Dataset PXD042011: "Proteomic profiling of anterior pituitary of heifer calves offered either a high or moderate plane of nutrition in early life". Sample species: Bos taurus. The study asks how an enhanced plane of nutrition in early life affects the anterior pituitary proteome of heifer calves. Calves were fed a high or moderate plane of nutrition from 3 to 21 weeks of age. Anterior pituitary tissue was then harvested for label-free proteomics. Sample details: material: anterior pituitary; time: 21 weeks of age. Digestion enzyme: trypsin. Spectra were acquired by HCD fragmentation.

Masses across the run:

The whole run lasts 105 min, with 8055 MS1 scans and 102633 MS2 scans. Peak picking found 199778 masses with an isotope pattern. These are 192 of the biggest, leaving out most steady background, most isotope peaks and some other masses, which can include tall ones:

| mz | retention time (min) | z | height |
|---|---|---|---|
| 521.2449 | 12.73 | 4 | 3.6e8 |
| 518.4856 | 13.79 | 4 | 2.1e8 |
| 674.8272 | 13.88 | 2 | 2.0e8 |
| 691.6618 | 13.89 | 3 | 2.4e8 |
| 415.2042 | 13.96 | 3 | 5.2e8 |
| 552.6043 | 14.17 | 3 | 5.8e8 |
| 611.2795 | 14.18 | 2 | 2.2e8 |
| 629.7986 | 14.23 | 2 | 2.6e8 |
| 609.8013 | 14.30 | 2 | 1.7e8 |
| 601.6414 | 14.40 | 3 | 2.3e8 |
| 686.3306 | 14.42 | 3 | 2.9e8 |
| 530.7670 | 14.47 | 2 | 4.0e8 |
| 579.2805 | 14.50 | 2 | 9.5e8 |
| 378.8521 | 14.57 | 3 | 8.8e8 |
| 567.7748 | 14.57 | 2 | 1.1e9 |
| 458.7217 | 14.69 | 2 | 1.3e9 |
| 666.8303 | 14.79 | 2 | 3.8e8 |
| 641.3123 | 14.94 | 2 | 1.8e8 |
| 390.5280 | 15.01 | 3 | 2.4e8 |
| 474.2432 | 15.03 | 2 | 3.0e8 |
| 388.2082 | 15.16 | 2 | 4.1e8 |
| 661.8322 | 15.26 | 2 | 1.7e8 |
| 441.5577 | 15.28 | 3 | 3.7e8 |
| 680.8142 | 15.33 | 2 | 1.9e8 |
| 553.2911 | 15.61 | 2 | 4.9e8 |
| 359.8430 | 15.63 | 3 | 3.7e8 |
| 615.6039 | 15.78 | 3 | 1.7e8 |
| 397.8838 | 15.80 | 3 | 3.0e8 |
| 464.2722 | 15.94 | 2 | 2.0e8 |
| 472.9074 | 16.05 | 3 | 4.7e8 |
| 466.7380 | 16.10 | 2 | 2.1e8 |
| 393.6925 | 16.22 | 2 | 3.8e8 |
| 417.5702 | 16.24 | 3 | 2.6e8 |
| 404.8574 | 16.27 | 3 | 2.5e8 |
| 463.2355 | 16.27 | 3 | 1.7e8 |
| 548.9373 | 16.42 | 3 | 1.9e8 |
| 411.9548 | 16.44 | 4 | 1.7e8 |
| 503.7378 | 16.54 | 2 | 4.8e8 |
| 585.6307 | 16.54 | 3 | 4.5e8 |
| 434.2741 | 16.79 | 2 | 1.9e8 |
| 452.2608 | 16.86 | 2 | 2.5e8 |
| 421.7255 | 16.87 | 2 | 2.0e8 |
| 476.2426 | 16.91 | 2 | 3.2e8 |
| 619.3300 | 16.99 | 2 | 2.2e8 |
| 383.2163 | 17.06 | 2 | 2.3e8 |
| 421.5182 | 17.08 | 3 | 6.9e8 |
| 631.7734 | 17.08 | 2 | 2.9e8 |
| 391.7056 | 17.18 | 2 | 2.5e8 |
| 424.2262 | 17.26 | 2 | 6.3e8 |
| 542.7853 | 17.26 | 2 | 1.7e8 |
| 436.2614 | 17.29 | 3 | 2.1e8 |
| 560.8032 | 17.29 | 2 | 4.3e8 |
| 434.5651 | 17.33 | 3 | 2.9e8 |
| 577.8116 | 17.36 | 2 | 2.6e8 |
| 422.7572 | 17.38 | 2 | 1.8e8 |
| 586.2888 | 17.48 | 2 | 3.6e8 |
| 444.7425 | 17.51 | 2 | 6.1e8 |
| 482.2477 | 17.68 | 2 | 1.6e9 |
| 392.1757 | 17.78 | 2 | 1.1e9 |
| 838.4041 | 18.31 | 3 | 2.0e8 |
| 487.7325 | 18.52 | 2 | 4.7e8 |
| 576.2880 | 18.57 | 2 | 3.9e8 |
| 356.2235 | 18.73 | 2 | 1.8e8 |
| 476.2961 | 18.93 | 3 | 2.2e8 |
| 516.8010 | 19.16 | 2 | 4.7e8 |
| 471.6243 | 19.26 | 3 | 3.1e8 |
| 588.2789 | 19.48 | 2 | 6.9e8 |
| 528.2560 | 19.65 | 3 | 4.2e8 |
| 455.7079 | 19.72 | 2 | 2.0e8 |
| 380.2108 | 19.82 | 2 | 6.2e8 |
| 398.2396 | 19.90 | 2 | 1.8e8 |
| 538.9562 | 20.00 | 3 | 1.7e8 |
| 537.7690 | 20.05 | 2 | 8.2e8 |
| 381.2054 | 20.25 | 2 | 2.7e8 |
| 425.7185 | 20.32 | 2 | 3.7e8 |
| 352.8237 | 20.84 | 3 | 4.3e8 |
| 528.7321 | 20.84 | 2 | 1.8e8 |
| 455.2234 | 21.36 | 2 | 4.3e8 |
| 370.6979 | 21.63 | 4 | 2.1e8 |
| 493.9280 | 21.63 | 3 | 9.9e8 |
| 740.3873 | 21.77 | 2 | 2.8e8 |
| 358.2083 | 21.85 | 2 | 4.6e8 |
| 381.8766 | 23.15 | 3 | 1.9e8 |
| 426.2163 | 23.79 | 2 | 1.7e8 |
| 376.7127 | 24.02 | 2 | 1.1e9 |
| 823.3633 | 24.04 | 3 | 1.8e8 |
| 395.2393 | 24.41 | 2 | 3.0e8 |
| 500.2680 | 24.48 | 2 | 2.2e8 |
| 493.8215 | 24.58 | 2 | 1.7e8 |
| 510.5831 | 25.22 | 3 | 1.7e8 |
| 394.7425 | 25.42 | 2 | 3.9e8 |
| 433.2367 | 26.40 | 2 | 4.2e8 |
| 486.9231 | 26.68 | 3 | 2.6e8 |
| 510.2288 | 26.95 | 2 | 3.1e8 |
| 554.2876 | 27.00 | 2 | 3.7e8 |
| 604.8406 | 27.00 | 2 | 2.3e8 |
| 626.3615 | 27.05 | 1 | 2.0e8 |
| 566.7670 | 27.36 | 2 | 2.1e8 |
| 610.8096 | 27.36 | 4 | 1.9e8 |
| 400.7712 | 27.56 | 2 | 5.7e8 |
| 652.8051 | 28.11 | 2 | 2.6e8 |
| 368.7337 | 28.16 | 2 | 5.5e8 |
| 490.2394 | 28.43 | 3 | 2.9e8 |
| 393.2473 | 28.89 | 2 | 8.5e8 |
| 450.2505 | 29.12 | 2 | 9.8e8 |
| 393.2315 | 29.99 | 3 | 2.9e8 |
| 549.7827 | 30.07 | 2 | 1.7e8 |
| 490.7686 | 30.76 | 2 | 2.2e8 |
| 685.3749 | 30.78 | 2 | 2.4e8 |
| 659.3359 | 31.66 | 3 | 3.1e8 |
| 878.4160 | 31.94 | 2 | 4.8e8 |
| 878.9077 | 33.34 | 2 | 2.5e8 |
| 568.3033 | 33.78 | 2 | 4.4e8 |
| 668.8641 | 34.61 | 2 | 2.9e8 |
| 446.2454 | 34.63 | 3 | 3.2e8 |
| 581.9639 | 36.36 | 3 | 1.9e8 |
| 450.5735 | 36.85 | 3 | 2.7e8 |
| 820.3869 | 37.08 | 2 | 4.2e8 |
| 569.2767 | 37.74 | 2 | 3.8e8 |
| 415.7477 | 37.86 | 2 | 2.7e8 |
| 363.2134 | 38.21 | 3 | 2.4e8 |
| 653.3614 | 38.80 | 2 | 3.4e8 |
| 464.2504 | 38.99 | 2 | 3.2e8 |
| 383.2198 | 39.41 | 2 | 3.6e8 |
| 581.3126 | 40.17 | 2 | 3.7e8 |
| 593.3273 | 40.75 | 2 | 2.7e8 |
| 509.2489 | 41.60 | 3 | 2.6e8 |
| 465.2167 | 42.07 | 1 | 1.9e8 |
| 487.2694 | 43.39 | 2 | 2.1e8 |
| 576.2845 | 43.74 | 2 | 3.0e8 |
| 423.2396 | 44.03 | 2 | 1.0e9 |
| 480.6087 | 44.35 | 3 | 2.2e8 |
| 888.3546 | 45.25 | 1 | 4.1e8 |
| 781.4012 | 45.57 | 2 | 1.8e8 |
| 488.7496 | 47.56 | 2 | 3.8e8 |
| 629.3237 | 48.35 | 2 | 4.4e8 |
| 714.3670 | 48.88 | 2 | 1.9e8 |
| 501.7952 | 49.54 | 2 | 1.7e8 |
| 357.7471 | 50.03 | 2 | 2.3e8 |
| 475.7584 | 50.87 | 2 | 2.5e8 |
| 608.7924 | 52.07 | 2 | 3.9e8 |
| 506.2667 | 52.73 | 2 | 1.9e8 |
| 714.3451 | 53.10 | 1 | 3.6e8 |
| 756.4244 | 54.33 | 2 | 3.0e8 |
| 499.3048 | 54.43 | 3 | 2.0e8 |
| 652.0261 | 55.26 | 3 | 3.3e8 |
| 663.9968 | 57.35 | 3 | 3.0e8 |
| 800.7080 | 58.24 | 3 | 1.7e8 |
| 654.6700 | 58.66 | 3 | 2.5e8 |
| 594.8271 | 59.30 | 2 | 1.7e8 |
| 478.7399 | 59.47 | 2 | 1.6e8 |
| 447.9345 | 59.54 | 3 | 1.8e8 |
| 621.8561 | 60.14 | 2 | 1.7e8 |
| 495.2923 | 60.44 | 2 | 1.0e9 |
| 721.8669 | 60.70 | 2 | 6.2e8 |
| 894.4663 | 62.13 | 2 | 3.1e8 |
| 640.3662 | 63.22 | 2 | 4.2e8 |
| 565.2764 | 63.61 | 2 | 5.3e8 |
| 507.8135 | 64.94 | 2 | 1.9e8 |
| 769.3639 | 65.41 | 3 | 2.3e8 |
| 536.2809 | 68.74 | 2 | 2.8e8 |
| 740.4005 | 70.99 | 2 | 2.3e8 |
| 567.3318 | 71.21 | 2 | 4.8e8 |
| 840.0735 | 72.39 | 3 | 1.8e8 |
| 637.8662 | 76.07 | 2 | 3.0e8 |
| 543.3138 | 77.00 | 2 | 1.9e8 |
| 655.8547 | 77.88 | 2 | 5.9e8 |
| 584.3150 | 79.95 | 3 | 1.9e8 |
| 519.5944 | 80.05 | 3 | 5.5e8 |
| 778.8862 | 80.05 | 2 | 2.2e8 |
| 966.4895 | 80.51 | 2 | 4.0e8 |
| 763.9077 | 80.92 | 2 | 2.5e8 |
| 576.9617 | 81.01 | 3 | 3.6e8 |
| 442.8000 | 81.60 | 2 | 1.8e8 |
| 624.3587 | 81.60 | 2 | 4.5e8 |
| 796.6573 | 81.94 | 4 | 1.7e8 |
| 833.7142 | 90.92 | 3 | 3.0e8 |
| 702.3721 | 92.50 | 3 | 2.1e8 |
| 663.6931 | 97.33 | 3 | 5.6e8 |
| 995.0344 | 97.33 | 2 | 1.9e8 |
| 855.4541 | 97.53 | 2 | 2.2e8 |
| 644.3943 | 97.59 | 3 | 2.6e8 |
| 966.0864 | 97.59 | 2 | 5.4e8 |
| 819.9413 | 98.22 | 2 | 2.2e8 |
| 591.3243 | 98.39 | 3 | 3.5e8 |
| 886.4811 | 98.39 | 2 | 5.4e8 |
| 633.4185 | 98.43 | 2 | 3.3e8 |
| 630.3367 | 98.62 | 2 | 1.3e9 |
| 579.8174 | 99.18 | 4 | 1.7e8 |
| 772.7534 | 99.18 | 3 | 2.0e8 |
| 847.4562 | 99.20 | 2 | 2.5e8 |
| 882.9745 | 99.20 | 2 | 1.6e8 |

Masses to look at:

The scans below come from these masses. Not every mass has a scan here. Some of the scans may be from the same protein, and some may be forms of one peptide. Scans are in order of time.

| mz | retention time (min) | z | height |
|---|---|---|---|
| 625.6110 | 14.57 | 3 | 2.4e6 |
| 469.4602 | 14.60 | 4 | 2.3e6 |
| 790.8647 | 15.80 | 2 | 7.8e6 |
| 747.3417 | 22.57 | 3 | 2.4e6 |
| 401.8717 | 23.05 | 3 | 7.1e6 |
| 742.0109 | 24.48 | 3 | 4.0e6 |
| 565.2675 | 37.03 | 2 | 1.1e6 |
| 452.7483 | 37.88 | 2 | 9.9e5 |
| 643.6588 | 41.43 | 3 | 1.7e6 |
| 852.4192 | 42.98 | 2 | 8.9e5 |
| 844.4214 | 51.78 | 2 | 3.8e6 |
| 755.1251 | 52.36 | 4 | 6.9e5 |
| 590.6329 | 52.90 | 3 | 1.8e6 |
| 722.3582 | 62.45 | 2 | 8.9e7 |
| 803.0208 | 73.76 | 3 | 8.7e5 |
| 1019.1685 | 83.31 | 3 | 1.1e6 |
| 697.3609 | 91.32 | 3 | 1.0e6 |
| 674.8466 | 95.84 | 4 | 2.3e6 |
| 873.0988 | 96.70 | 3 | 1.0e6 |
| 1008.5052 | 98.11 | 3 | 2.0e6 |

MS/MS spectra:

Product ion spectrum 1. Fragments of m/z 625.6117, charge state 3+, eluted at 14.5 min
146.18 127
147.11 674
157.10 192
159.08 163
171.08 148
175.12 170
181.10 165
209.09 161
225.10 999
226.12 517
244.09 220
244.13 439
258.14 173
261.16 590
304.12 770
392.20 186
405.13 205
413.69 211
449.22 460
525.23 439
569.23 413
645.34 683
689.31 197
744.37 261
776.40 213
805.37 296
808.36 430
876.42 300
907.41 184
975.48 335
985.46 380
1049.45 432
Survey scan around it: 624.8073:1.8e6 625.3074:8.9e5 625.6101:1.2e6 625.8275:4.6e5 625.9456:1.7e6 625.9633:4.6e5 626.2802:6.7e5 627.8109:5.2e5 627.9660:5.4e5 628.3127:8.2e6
Ranked matches: {"HSQTDKEPM(+15.99)C(+57.02)PVGMNK": 0.99}
Protein: Collagen type IV alpha 2 chain (COL4A2, F1N7Q7)
Labelled peaks: b2 at 225.10, y6 at 645.34, y1 at 147.11, y2 at 261.16, y4 at 449.22, y9++ at 525.23, y2-NH3 at 244.13, y9 at 1049.45, b7-H2O at 808.36, b5 at 569.23, y9-CH4SO at 985.46, y7 at 805.37, b7++ at 413.69, int(PM(+15.99)C(+57.02)) at 405.13, int(VG) at 157.10, y3 at 392.20, int(KE) at 258.14

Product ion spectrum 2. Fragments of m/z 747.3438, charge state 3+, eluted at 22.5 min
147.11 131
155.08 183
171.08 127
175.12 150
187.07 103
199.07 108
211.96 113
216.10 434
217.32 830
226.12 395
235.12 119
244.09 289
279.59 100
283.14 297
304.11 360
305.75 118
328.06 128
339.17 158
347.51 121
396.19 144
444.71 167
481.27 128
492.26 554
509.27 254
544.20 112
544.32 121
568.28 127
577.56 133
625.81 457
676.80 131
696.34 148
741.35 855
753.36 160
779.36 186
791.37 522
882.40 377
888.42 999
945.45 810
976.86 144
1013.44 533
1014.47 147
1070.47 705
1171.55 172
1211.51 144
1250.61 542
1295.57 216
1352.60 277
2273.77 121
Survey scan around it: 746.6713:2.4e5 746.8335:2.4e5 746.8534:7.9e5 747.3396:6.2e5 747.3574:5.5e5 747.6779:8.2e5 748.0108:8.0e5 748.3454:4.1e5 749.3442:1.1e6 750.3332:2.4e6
Ranked matches: {"RGP(+15.99)P(+15.99)GAQGEMGPQGPP(+15.99)GEP(+15.99)GFR": 0.70}
Protein: Collagen type IV alpha 2 chain (COL4A2, F1N7Q7), if the peptide is right
Labelled peaks: y8 at 888.42, precursor-H2O+++ at 741.35, y9 at 945.45, b11 at 1070.47, y4 at 492.26, b10 at 1013.44, y7 at 791.37, int(PQ) at 226.12, b9 at 882.40, int(GPQ) at 283.14, b14 at 1352.60, b13 at 1295.57, int(GP) at 155.08, y8++ at 444.71, b8 at 753.36, y1 at 175.12, b7 at 696.34, y7++ at 396.19, b14++ at 676.80, b6 at 568.28, int(GP(+15.99)) at 171.08, int(GE) at 187.07

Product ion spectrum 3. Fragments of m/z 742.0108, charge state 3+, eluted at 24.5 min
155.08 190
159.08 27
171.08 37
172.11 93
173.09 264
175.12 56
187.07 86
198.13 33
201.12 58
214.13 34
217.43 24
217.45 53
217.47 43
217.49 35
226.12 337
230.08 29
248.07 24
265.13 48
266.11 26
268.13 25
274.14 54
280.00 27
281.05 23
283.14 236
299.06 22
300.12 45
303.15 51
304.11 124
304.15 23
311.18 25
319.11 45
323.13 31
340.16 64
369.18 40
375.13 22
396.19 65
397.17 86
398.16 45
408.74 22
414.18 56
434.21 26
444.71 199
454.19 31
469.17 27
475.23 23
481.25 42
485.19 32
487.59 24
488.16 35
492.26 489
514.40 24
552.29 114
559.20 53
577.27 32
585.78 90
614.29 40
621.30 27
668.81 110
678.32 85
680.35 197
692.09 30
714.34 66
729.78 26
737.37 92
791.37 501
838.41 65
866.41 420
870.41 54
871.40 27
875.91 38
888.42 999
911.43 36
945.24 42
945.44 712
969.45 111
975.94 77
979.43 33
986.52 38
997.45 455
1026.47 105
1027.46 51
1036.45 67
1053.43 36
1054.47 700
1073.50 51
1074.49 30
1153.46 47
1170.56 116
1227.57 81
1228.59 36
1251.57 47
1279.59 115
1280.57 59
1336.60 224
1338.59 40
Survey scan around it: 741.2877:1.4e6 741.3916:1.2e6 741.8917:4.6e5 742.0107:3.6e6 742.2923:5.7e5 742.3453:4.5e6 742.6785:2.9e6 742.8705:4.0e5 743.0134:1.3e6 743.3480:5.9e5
Ranked matches: {"RGPP(+15.99)GAQGEMGPQGPP(+15.99)GEP(+15.99)GFR": 0.70}
Protein: Collagen type IV alpha 2 chain (COL4A2, F1N7Q7), if the peptide is right
Labelled peaks: y8 at 888.42, y9 at 945.44, b11 at 1054.47, y7 at 791.37, y4 at 492.26, b10 at 997.45, b9 at 866.41, int(PQ) at 226.12, int(GPQ) at 283.14, b14 at 1336.60, y8++ at 444.71, b7 at 680.35, int(GP) at 155.08, y11 at 1170.56, b13 at 1279.59, b6 at 552.29, a10 at 969.45, b14++ at 668.81, a11 at 1026.47, b8 at 737.37, y11++ at 585.78, int(GE) at 187.07, y6 at 678.32, y12 at 1227.57, b11-H2O at 1036.45, y7++ at 396.19, int(GPQG) at 340.16, int(MGPQ) at 414.18, y1 at 175.12, y8-H2O at 870.41, y10 at 1073.50, int(P(+15.99)GE) at 300.12, b5 at 481.25, y12++ at 614.29, b8++ at 369.18, int(P(+15.99)G) at 171.08, b2 at 214.13, b10-H2O at 979.43, int(PQ-CO) at 198.13, y11-NH3++ at 577.27, y5 at 621.30, int(GE-CO) at 159.08, y8-NH3 at 871.40, b3 at 311.18, int(GPP(+15.99)) at 268.13, y4-NH3 at 475.23, int(GEMG) at 375.13

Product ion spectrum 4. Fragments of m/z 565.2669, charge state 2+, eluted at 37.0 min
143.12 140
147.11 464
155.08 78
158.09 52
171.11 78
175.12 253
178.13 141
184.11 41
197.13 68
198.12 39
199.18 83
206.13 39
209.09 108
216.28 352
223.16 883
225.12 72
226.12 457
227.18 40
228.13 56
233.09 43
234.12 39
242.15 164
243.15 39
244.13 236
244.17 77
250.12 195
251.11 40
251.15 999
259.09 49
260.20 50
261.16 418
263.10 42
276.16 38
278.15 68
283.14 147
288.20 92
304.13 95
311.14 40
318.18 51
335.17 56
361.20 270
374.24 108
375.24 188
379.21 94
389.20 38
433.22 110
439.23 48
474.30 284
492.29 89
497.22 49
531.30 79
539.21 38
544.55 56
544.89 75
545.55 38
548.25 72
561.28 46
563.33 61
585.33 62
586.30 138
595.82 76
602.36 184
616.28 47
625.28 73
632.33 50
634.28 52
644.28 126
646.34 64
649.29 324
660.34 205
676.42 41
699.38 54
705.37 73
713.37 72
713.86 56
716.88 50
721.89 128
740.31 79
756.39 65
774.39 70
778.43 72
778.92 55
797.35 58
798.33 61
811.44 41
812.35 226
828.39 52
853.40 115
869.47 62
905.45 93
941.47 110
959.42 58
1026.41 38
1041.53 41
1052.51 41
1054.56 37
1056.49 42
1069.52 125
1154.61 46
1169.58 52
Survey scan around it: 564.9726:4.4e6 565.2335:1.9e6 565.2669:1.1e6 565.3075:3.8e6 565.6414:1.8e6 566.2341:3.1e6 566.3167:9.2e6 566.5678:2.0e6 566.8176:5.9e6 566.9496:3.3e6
Ranked matches: {"GLFYTDSNGR": 0.90}
Protein: Lysosomal alpha-mannosidase (MAN2B1, Q29451)
Labelled peaks: y6 at 649.29, y1 at 175.12, y7 at 812.35, a2 at 143.12, y4 at 433.22, b2 at 171.11, y5 at 548.25, y8 at 959.42, y1-NH3 at 158.09, b3 at 318.18

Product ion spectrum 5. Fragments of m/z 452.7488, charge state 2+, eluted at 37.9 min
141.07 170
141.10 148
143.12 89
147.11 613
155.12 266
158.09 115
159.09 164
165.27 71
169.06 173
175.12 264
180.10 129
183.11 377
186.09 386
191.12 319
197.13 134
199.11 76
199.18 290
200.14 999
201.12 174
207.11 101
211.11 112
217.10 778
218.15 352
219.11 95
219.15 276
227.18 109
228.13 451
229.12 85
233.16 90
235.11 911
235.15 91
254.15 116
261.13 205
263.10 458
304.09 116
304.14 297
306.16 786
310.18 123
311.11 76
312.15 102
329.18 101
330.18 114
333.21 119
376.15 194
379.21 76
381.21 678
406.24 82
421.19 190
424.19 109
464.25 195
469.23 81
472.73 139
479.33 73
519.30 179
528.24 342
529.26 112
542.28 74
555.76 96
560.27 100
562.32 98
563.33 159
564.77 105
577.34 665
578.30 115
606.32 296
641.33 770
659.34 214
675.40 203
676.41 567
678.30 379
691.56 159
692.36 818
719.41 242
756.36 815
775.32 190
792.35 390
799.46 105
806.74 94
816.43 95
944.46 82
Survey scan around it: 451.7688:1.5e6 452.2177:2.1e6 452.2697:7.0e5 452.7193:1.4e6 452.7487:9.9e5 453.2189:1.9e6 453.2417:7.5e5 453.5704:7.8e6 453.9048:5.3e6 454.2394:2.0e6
Ranked matches: {"ANLSWSVK": 0.90}
Protein: Lysosomal alpha-mannosidase (MAN2B1, Q29451)
Labelled peaks: y1 at 147.11, b2 at 186.09, y5 at 606.32, y6 at 719.41, y4 at 519.30, b2-NH3 at 169.06, Imm-W at 159.09, y3 at 333.21, a2 at 158.09, y7-NH3 at 816.43

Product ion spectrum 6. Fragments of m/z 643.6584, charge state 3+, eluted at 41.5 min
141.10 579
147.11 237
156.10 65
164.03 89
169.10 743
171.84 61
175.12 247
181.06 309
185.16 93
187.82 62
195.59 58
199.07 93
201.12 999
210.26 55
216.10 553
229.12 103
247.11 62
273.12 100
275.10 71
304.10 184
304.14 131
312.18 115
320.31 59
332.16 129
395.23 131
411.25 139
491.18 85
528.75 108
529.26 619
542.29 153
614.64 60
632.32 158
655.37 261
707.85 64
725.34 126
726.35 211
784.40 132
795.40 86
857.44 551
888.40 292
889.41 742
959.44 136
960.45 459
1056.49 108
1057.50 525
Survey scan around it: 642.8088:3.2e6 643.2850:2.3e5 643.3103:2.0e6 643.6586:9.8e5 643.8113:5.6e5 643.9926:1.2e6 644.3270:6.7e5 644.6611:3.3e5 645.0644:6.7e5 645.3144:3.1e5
Ranked matches: {"SQGGSSLRDGSLELMVHR": 0.99}
Protein: Lysosomal alpha-mannosidase (MAN2B1, Q29451)
Labelled peaks: b2 at 216.10, y16++ at 857.44, y5 at 655.37, y1 at 175.12, y4 at 542.29, y3 at 411.25, y6 at 784.40, y2 at 312.18, b3 at 273.12, b2-NH3 at 199.07, y17+++ at 614.64

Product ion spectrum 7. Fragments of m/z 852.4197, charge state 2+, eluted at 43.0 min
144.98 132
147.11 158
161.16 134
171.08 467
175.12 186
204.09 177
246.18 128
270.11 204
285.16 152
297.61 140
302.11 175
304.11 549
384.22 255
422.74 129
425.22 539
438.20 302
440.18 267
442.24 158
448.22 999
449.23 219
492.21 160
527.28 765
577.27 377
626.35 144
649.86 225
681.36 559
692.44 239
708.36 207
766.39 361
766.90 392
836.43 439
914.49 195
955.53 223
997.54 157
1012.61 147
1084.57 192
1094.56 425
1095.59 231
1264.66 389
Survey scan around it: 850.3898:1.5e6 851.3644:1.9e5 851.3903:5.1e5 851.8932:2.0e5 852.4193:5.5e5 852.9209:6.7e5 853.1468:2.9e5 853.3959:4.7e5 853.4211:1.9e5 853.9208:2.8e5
Ranked matches: {"GDP(+15.99)GPP(+15.99)GPPPLIEP(+15.99)GMK": 0.35}
Protein: Collagen type IV alpha 2 chain (COL4A2, F1N7Q7), if the peptide is right
Labelled peaks: y4 at 448.22, y13++ at 681.36, y15++ isotope at 766.90, y12 at 1264.66, y5 at 577.27, y15++ at 766.39, int(P(+15.99)GPP(+15.99)G) at 438.20, b5 at 440.18, y1 at 147.11, y9 at 997.54

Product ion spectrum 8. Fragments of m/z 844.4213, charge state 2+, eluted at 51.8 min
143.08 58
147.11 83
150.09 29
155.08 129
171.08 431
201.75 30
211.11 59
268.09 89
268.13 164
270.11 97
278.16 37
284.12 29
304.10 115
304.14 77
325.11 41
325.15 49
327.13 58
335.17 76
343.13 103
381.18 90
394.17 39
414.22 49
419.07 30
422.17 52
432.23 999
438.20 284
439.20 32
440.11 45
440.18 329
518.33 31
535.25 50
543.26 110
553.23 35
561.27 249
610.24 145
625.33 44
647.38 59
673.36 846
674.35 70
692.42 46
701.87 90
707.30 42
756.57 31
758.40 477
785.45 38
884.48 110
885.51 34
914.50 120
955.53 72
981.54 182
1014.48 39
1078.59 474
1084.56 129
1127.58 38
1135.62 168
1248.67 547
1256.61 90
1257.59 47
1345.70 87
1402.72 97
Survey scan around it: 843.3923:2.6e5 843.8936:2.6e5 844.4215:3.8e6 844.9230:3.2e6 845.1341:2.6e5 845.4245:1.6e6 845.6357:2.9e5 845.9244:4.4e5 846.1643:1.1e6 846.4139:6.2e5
Ranked matches: {"GDP(+15.99)GPP(+15.99)GPPPLIEPGMK": 0.90}
Protein: Collagen type IV alpha 2 chain (COL4A2, F1N7Q7)
Labelled peaks: y4 at 432.23, y13++ at 673.36, y12 at 1248.67, y15++ at 758.40, y10 at 1078.59, int(P(+15.99)G) at 171.08, b5 at 440.18, int(P(+15.99)GPP(+15.99)G) at 438.20, y5 at 561.27, y9 at 981.54, y11 at 1135.62, int(P(+15.99)GP) at 268.13, b7 at 610.24, int(GP) at 155.08, y5-H2O at 543.26, y8 at 884.48, b4 at 343.13, y14 at 1402.72, b13 at 1256.61, int(P(+15.99)GPP(+15.99)) at 381.18, y14++ at 701.87, b3-H2O at 268.09, y13 at 1345.70, y1 at 147.11, y3 at 335.17, y6 at 674.35, int(PP(+15.99)) at 211.11, int(PPPLIE) at 647.38, int(P(+15.99)G-CO) at 143.08, b5-H2O at 422.17, int(P(+15.99)GPP(+15.99)GP) at 535.25, int(GPP(+15.99)G) at 325.15, y4-H2O at 414.22, b8 at 707.30, b4-H2O at 325.11, b11 at 1014.48, b12 at 1127.58, y2 at 278.16, b6 at 553.23, int(PPPLI) at 518.33, int(EPG) at 284.12

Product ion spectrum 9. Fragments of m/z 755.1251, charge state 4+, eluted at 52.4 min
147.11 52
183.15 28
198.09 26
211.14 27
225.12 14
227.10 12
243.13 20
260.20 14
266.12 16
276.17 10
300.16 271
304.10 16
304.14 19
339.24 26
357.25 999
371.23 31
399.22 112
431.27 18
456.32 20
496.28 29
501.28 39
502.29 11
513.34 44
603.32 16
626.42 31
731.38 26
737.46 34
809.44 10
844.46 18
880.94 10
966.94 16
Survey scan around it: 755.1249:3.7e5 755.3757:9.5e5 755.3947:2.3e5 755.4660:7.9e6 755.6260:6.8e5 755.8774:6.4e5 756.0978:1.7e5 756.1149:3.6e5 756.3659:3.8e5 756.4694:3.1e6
Ranked matches: {"KFAC(+57.02)N(+0.98)GTVIEHPEYGEVIQLQGDQRK": 0.45}
Protein: Eukaryotic translation initiation factor 1 (EIF1, Q5E938), if the peptide is right
Labelled peaks: y1 at 147.11, y6 at 731.38, y3 at 431.27, y7 at 844.46, y5 at 603.32, b17++ at 966.94, b2 at 276.17

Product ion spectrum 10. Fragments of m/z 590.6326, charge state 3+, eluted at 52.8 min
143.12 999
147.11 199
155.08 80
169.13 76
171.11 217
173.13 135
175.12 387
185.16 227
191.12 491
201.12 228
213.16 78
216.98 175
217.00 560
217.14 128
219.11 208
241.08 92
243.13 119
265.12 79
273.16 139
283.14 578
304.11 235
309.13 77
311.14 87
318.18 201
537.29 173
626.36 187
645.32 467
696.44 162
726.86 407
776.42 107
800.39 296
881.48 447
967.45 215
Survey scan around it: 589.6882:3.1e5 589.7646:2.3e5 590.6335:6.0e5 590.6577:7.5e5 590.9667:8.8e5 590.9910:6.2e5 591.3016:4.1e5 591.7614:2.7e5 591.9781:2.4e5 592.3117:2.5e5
Relative to scan 4, the neutral mass is about 640.36 Da heavier. Recurring here: that scan's b2, b3 and y1.
Ranked matches: {"GLFYTDSNGREILER": 0.90}
Protein: Lysosomal alpha-mannosidase (MAN2B1, Q29451)
Labelled peaks: a2 at 143.12, y11++ at 645.32, y12++ at 726.86, y1 at 175.12, y13++ at 800.39, b2 at 171.11, b3 at 318.18, y9++ at 537.29

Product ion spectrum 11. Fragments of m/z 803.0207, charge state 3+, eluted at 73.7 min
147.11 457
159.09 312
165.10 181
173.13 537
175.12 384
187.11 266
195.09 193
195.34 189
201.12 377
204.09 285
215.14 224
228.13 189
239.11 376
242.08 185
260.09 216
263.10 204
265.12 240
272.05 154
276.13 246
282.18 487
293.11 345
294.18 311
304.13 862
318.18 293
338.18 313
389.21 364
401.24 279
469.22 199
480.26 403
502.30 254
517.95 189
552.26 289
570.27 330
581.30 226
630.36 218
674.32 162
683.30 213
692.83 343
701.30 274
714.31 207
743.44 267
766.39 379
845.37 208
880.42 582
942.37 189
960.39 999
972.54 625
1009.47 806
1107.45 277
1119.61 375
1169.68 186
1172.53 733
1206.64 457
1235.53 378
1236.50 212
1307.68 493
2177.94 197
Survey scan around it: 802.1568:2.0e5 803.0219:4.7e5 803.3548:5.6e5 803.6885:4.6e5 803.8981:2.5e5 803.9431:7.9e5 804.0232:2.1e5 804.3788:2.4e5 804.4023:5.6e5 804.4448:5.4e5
Ranked matches: {"HTVMTMGSDFQYENANTWFK": 0.99}
Protein: Lysosomal alpha-mannosidase (MAN2B1, Q29451)
Labelled peaks: b9 at 960.39, y8 at 1009.47, y9 at 1172.53, y7 at 880.42, int(TV-CO) at 173.13, y1 at 147.11, y3 at 480.26, y6 at 766.39, b11 at 1235.53, int(TV) at 201.12, b2 at 239.11, int(YE) at 293.11, b5 at 570.27, b3 at 338.18, Imm-W at 159.09, y2 at 294.18, b5-H2O at 552.26, b10 at 1107.45, b6 at 701.30, int(FQ) at 276.13, int(YE-CO) at 265.12, y4 at 581.30, int(GSD) at 260.09, b6-H2O at 683.30, b8 at 845.37, b4 at 469.22, b9-H2O at 942.37, int(GSD-H2O) at 242.08
Likely interfering peptide: VSITSFTQLQLAGNK (2+), giving b2 at 187.11, y3 at 318.18, y4 at 389.21, b4 at 401.24, y5 at 502.30, y6 at 630.36, y7 at 743.44, y10 at 1119.61

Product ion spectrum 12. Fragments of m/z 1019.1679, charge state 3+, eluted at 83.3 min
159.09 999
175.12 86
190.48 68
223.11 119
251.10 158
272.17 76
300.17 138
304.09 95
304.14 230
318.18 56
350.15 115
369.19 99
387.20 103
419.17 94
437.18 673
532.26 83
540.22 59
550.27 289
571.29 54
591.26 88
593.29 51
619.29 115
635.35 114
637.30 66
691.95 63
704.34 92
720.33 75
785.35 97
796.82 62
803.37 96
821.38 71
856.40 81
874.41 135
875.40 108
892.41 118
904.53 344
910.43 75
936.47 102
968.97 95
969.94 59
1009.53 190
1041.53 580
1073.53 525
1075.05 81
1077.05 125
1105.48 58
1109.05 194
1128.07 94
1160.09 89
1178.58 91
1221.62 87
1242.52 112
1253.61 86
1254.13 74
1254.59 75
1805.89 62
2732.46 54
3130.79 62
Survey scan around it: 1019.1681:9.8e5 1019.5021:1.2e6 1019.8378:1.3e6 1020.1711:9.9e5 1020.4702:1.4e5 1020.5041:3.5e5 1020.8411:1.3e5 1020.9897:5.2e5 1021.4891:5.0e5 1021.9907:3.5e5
Ranked matches: {"SYWLSTTAPLPM(+15.99)M(+15.99)PVAEEDIRPYISR": 0.90}
Protein: Collagen type IV alpha 2 chain (COL4A2, F1N7Q7)
Labelled peaks: Imm-W at 159.09, b3 at 437.18, y18-CH4SO++ at 1041.53, y18++ at 1073.53, y7 at 904.53, b4 at 550.27, y19++ at 1109.05, b2 at 251.10, int(WL) at 300.17, y19-CH4SO++ at 1077.05, a2 at 223.11, b8-H2O at 892.41, b5-H2O at 619.29, int(YW) at 350.15, y5 at 635.35, int(WLS) at 387.20, int(WLS-H2O) at 369.19, b3-H2O at 419.17, y22-CH4SO++ at 1221.62, y22++ at 1253.61, y1 at 175.12, b4-H2O at 532.26, int(WL-CO) at 272.17, b6-H2O at 720.33, b8 at 910.43, b7-H2O at 821.38, b5 at 637.30, y5++ at 318.18

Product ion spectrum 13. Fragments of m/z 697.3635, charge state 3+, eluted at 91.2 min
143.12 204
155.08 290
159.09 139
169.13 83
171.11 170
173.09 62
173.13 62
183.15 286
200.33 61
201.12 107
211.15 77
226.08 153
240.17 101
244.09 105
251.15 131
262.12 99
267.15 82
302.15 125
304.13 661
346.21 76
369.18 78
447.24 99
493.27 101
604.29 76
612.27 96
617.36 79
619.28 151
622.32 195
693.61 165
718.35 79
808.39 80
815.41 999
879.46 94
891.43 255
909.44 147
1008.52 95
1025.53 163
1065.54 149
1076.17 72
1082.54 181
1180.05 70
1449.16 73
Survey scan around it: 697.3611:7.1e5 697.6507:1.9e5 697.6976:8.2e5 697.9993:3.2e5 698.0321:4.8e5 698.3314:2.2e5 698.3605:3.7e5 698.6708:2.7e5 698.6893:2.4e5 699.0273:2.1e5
Ranked matches: {"HLELEWTVGPIPVGDGWGK": 0.99}
Protein: Lysosomal alpha-mannosidase (MAN2B1, Q29451)
Labelled peaks: y8 at 815.41, int(GP) at 155.08, int(PI-CO) at 183.15, b7-H2O at 891.43, b5 at 622.32, y11 at 1082.54, y10 at 1025.53, y6 at 619.28, b9 at 1065.54, b7 at 909.44, Imm-W at 159.09, b2 at 251.15, int(TV) at 201.12, b4 at 493.27, y4 at 447.24, b8 at 1008.52, b6 at 808.39, y7 at 718.35, int(PVGD) at 369.18, int(PI) at 211.15, int(TV-CO) at 173.13

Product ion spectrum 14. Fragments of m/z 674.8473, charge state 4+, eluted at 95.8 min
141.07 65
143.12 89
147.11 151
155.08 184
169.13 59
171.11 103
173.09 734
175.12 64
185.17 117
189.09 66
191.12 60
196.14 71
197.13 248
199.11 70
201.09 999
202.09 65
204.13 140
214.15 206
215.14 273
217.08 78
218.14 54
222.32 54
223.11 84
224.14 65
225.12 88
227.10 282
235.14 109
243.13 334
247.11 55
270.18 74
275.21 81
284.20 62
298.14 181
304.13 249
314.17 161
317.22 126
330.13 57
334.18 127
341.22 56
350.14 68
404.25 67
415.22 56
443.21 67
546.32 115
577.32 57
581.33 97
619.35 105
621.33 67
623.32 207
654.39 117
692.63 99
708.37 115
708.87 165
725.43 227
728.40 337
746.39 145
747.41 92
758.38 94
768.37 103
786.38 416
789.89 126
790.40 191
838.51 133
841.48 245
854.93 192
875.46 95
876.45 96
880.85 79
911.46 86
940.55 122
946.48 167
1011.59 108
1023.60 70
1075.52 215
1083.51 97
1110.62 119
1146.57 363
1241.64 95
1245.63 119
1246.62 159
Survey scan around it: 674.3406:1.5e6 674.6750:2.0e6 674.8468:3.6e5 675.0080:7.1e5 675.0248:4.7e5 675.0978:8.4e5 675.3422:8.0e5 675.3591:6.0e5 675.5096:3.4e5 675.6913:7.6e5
Ranked matches: {"QLSEGWRPC(+57.02)EVLMSNALAHLSGLK": 0.90}
Protein: Lysosomal alpha-mannosidase (MAN2B1, Q29451)
Labelled peaks: y7 at 725.43, a2 at 214.15, y1 at 147.11, y8 at 838.51, y3 at 317.22, y11 at 1110.62, y6 at 654.39, b2-NH3 at 225.12, y17-H2O++ at 911.46, y10 at 1023.60, y12++ at 621.33, y4 at 404.25, b2-H2O at 224.14
Likely interfering peptide: AELEYGLVAEAEAEAAEKK (3+), giving b2 at 201.09, y2 at 275.21, b3 at 314.17, b4 at 443.21, y5 at 546.32, y9 at 946.48, y10 at 1075.52, b11 at 1146.57, y12 at 1245.63

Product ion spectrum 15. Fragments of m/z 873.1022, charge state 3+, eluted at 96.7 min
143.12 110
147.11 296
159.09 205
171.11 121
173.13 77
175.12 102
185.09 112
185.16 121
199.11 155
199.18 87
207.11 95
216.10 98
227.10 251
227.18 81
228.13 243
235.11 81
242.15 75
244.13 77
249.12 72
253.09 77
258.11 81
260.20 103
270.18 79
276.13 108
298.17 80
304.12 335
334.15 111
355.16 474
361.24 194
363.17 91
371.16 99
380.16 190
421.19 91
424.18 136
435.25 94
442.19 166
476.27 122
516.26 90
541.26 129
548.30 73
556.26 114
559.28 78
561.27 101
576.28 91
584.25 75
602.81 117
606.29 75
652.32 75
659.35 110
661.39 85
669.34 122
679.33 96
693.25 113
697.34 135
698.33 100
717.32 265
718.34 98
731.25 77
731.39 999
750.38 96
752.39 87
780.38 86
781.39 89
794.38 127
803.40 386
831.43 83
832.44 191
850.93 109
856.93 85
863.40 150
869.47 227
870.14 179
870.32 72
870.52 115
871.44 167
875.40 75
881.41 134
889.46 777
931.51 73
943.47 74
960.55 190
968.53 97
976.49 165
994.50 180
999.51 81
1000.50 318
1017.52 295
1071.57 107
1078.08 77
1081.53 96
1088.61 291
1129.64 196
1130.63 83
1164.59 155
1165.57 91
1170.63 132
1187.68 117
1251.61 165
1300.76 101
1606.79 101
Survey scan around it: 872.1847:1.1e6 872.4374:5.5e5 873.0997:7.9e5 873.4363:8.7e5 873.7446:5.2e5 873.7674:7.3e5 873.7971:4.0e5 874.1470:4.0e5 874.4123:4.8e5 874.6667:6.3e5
Ranked matches: {"YSFWLTTIPEQSFQGTPSADTLK": 0.99}
Protein: Collagen type IV alpha 2 chain (COL4A2, F1N7Q7)
Labelled peaks: y7 at 731.39, y9 at 889.46, int(PEQ) at 355.16, y15++ at 803.40, y10-NH3 at 1000.50, y1 at 147.11, y10 at 1017.52, int(PEQSFQ) at 717.32, Imm-W at 159.09, y3 at 361.24, y8 at 832.44, b3-H2O at 380.16, b8-H2O at 994.50, y9-H2O at 871.44, int(PEQS) at 442.19, y12 at 1251.61, y11 at 1164.59, b5 at 697.34, b7-H2O at 881.41, y15-H2O++ at 794.38, y4 at 476.27, a5 at 669.34, a4 at 556.26, y16-H2O++ at 850.93, y2 at 260.20, int(PSAD) at 371.16, b5-H2O at 679.33, int(QSF) at 363.17, y10-H2O at 999.51, b4 at 584.25

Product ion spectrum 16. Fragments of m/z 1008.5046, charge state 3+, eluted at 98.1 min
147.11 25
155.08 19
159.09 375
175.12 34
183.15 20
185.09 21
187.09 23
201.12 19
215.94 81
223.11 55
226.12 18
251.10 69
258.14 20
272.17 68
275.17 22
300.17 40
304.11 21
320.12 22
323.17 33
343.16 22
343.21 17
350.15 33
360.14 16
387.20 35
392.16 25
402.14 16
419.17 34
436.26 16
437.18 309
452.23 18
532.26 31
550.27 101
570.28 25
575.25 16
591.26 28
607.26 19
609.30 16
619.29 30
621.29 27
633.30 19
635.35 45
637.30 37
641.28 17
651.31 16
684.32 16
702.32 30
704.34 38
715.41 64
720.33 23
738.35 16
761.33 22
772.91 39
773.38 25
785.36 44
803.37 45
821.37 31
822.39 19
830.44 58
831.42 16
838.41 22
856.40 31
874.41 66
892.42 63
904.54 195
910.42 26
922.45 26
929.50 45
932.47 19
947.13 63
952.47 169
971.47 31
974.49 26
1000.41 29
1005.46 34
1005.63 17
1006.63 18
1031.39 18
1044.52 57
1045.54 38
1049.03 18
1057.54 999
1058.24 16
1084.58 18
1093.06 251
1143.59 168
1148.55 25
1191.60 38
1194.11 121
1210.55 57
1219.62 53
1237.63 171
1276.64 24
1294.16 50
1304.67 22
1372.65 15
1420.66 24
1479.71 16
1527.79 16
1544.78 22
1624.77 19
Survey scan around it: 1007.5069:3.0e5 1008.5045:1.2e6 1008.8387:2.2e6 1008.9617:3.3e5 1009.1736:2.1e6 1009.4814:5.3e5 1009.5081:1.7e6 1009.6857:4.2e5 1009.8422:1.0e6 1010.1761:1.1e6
Compared with scan 12, this peptide measures about 31.99 Da lighter. Shared peaks include scan 12's b2, b3, b4, b5, b8, y1, y5 and y7. Shifted by that mass, divided by the ion's charge: scan 12's y18++ to 1057.54, y19++ to 1093.06, y22++ to 1237.63.
Ranked matches: {"SYWLSTTAPLPMMPVAEEDIRPYISR": 0.99}
Protein: Collagen type IV alpha 2 chain (COL4A2, F1N7Q7)
Labelled peaks: y18++ at 1057.54, Imm-W at 159.09, b3 at 437.18, y19++ at 1093.06, y7 at 904.54, y22++ at 1237.63, y16++ at 952.47, y20++ at 1143.59, y21++ at 1194.11, b4 at 550.27, b2 at 251.10, int(WL-CO) at 272.17, b8-H2O at 892.42, a2 at 223.11, y23++ at 1294.16, y5 at 635.35, int(WL) at 300.17, y13++ at 772.91, b5 at 637.30, int(WLS) at 387.20, b3-H2O at 419.17, y1 at 175.12, int(YW) at 350.15, b4-H2O at 532.26, b5-H2O at 619.29, b8 at 910.42, int(PLPMM) at 570.28, int(LS) at 201.12, y18-NH3++ at 1049.03, int(PVAEED) at 641.28, b13 at 1479.71, a5 at 609.30, int(PMM) at 360.14, b6 at 738.35

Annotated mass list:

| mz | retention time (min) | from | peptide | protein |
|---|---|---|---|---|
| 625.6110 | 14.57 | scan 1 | HSQTDKEPM(+15.99)C(+57.02)PVGMNK | COL4A2 |
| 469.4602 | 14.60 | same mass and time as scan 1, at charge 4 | HSQTDKEPM(+15.99)C(+57.02)PVGMNK | COL4A2 |
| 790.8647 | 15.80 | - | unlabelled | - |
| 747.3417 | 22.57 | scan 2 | RGP(+15.99)P(+15.99)GAQGEMGPQGPP(+15.99)GEP(+15.99)GFR (uncertain) | COL4A2, if the peptide is right |
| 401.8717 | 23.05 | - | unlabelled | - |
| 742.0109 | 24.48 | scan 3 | RGPP(+15.99)GAQGEMGPQGPP(+15.99)GEP(+15.99)GFR (uncertain) | COL4A2, if the peptide is right |
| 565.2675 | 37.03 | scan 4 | GLFYTDSNGR | MAN2B1 |
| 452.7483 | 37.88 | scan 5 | ANLSWSVK | MAN2B1 |
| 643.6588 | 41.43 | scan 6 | SQGGSSLRDGSLELMVHR | MAN2B1 |
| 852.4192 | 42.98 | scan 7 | GDP(+15.99)GPP(+15.99)GPPPLIEP(+15.99)GMK (only a guess) | COL4A2, if the peptide is right |
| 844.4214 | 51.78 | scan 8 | GDP(+15.99)GPP(+15.99)GPPPLIEPGMK | COL4A2 |
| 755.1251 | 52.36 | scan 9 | KFAC(+57.02)N(+0.98)GTVIEHPEYGEVIQLQGDQRK (only a guess) | EIF1, if the peptide is right |
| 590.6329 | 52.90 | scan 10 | GLFYTDSNGREILER | MAN2B1 |
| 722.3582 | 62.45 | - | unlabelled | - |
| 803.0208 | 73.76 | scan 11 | HTVMTMGSDFQYENANTWFK | MAN2B1 |
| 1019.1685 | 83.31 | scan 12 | SYWLSTTAPLPM(+15.99)M(+15.99)PVAEEDIRPYISR | COL4A2 |
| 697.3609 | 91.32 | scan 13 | HLELEWTVGPIPVGDGWGK | MAN2B1 |
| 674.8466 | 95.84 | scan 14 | QLSEGWRPC(+57.02)EVLMSNALAHLSGLK | MAN2B1 |
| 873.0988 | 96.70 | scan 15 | YSFWLTTIPEQSFQGTPSADTLK | COL4A2 |
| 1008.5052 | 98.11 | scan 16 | SYWLSTTAPLPMMPVAEEDIRPYISR | COL4A2 |

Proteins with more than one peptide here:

- Scans 1, 8, 12, 15 and 16: 4 peptides of Collagen type IV alpha 2 chain (COL4A2, F1N7Q7). These scans cover residues 969-985, 1493-1508, 1562-1587 and 1670-1692 of its 1710 residues. Scans 2, 3 and 7 may belong here too.
- Scans 4, 5, 6, 10, 11, 13 and 14: 7 peptides of Lysosomal alpha-mannosidase (MAN2B1, Q29451). These scans cover residues 312-331, 368-375, 466-489, 698-716, 730-744 and 787-804 of its 999 residues.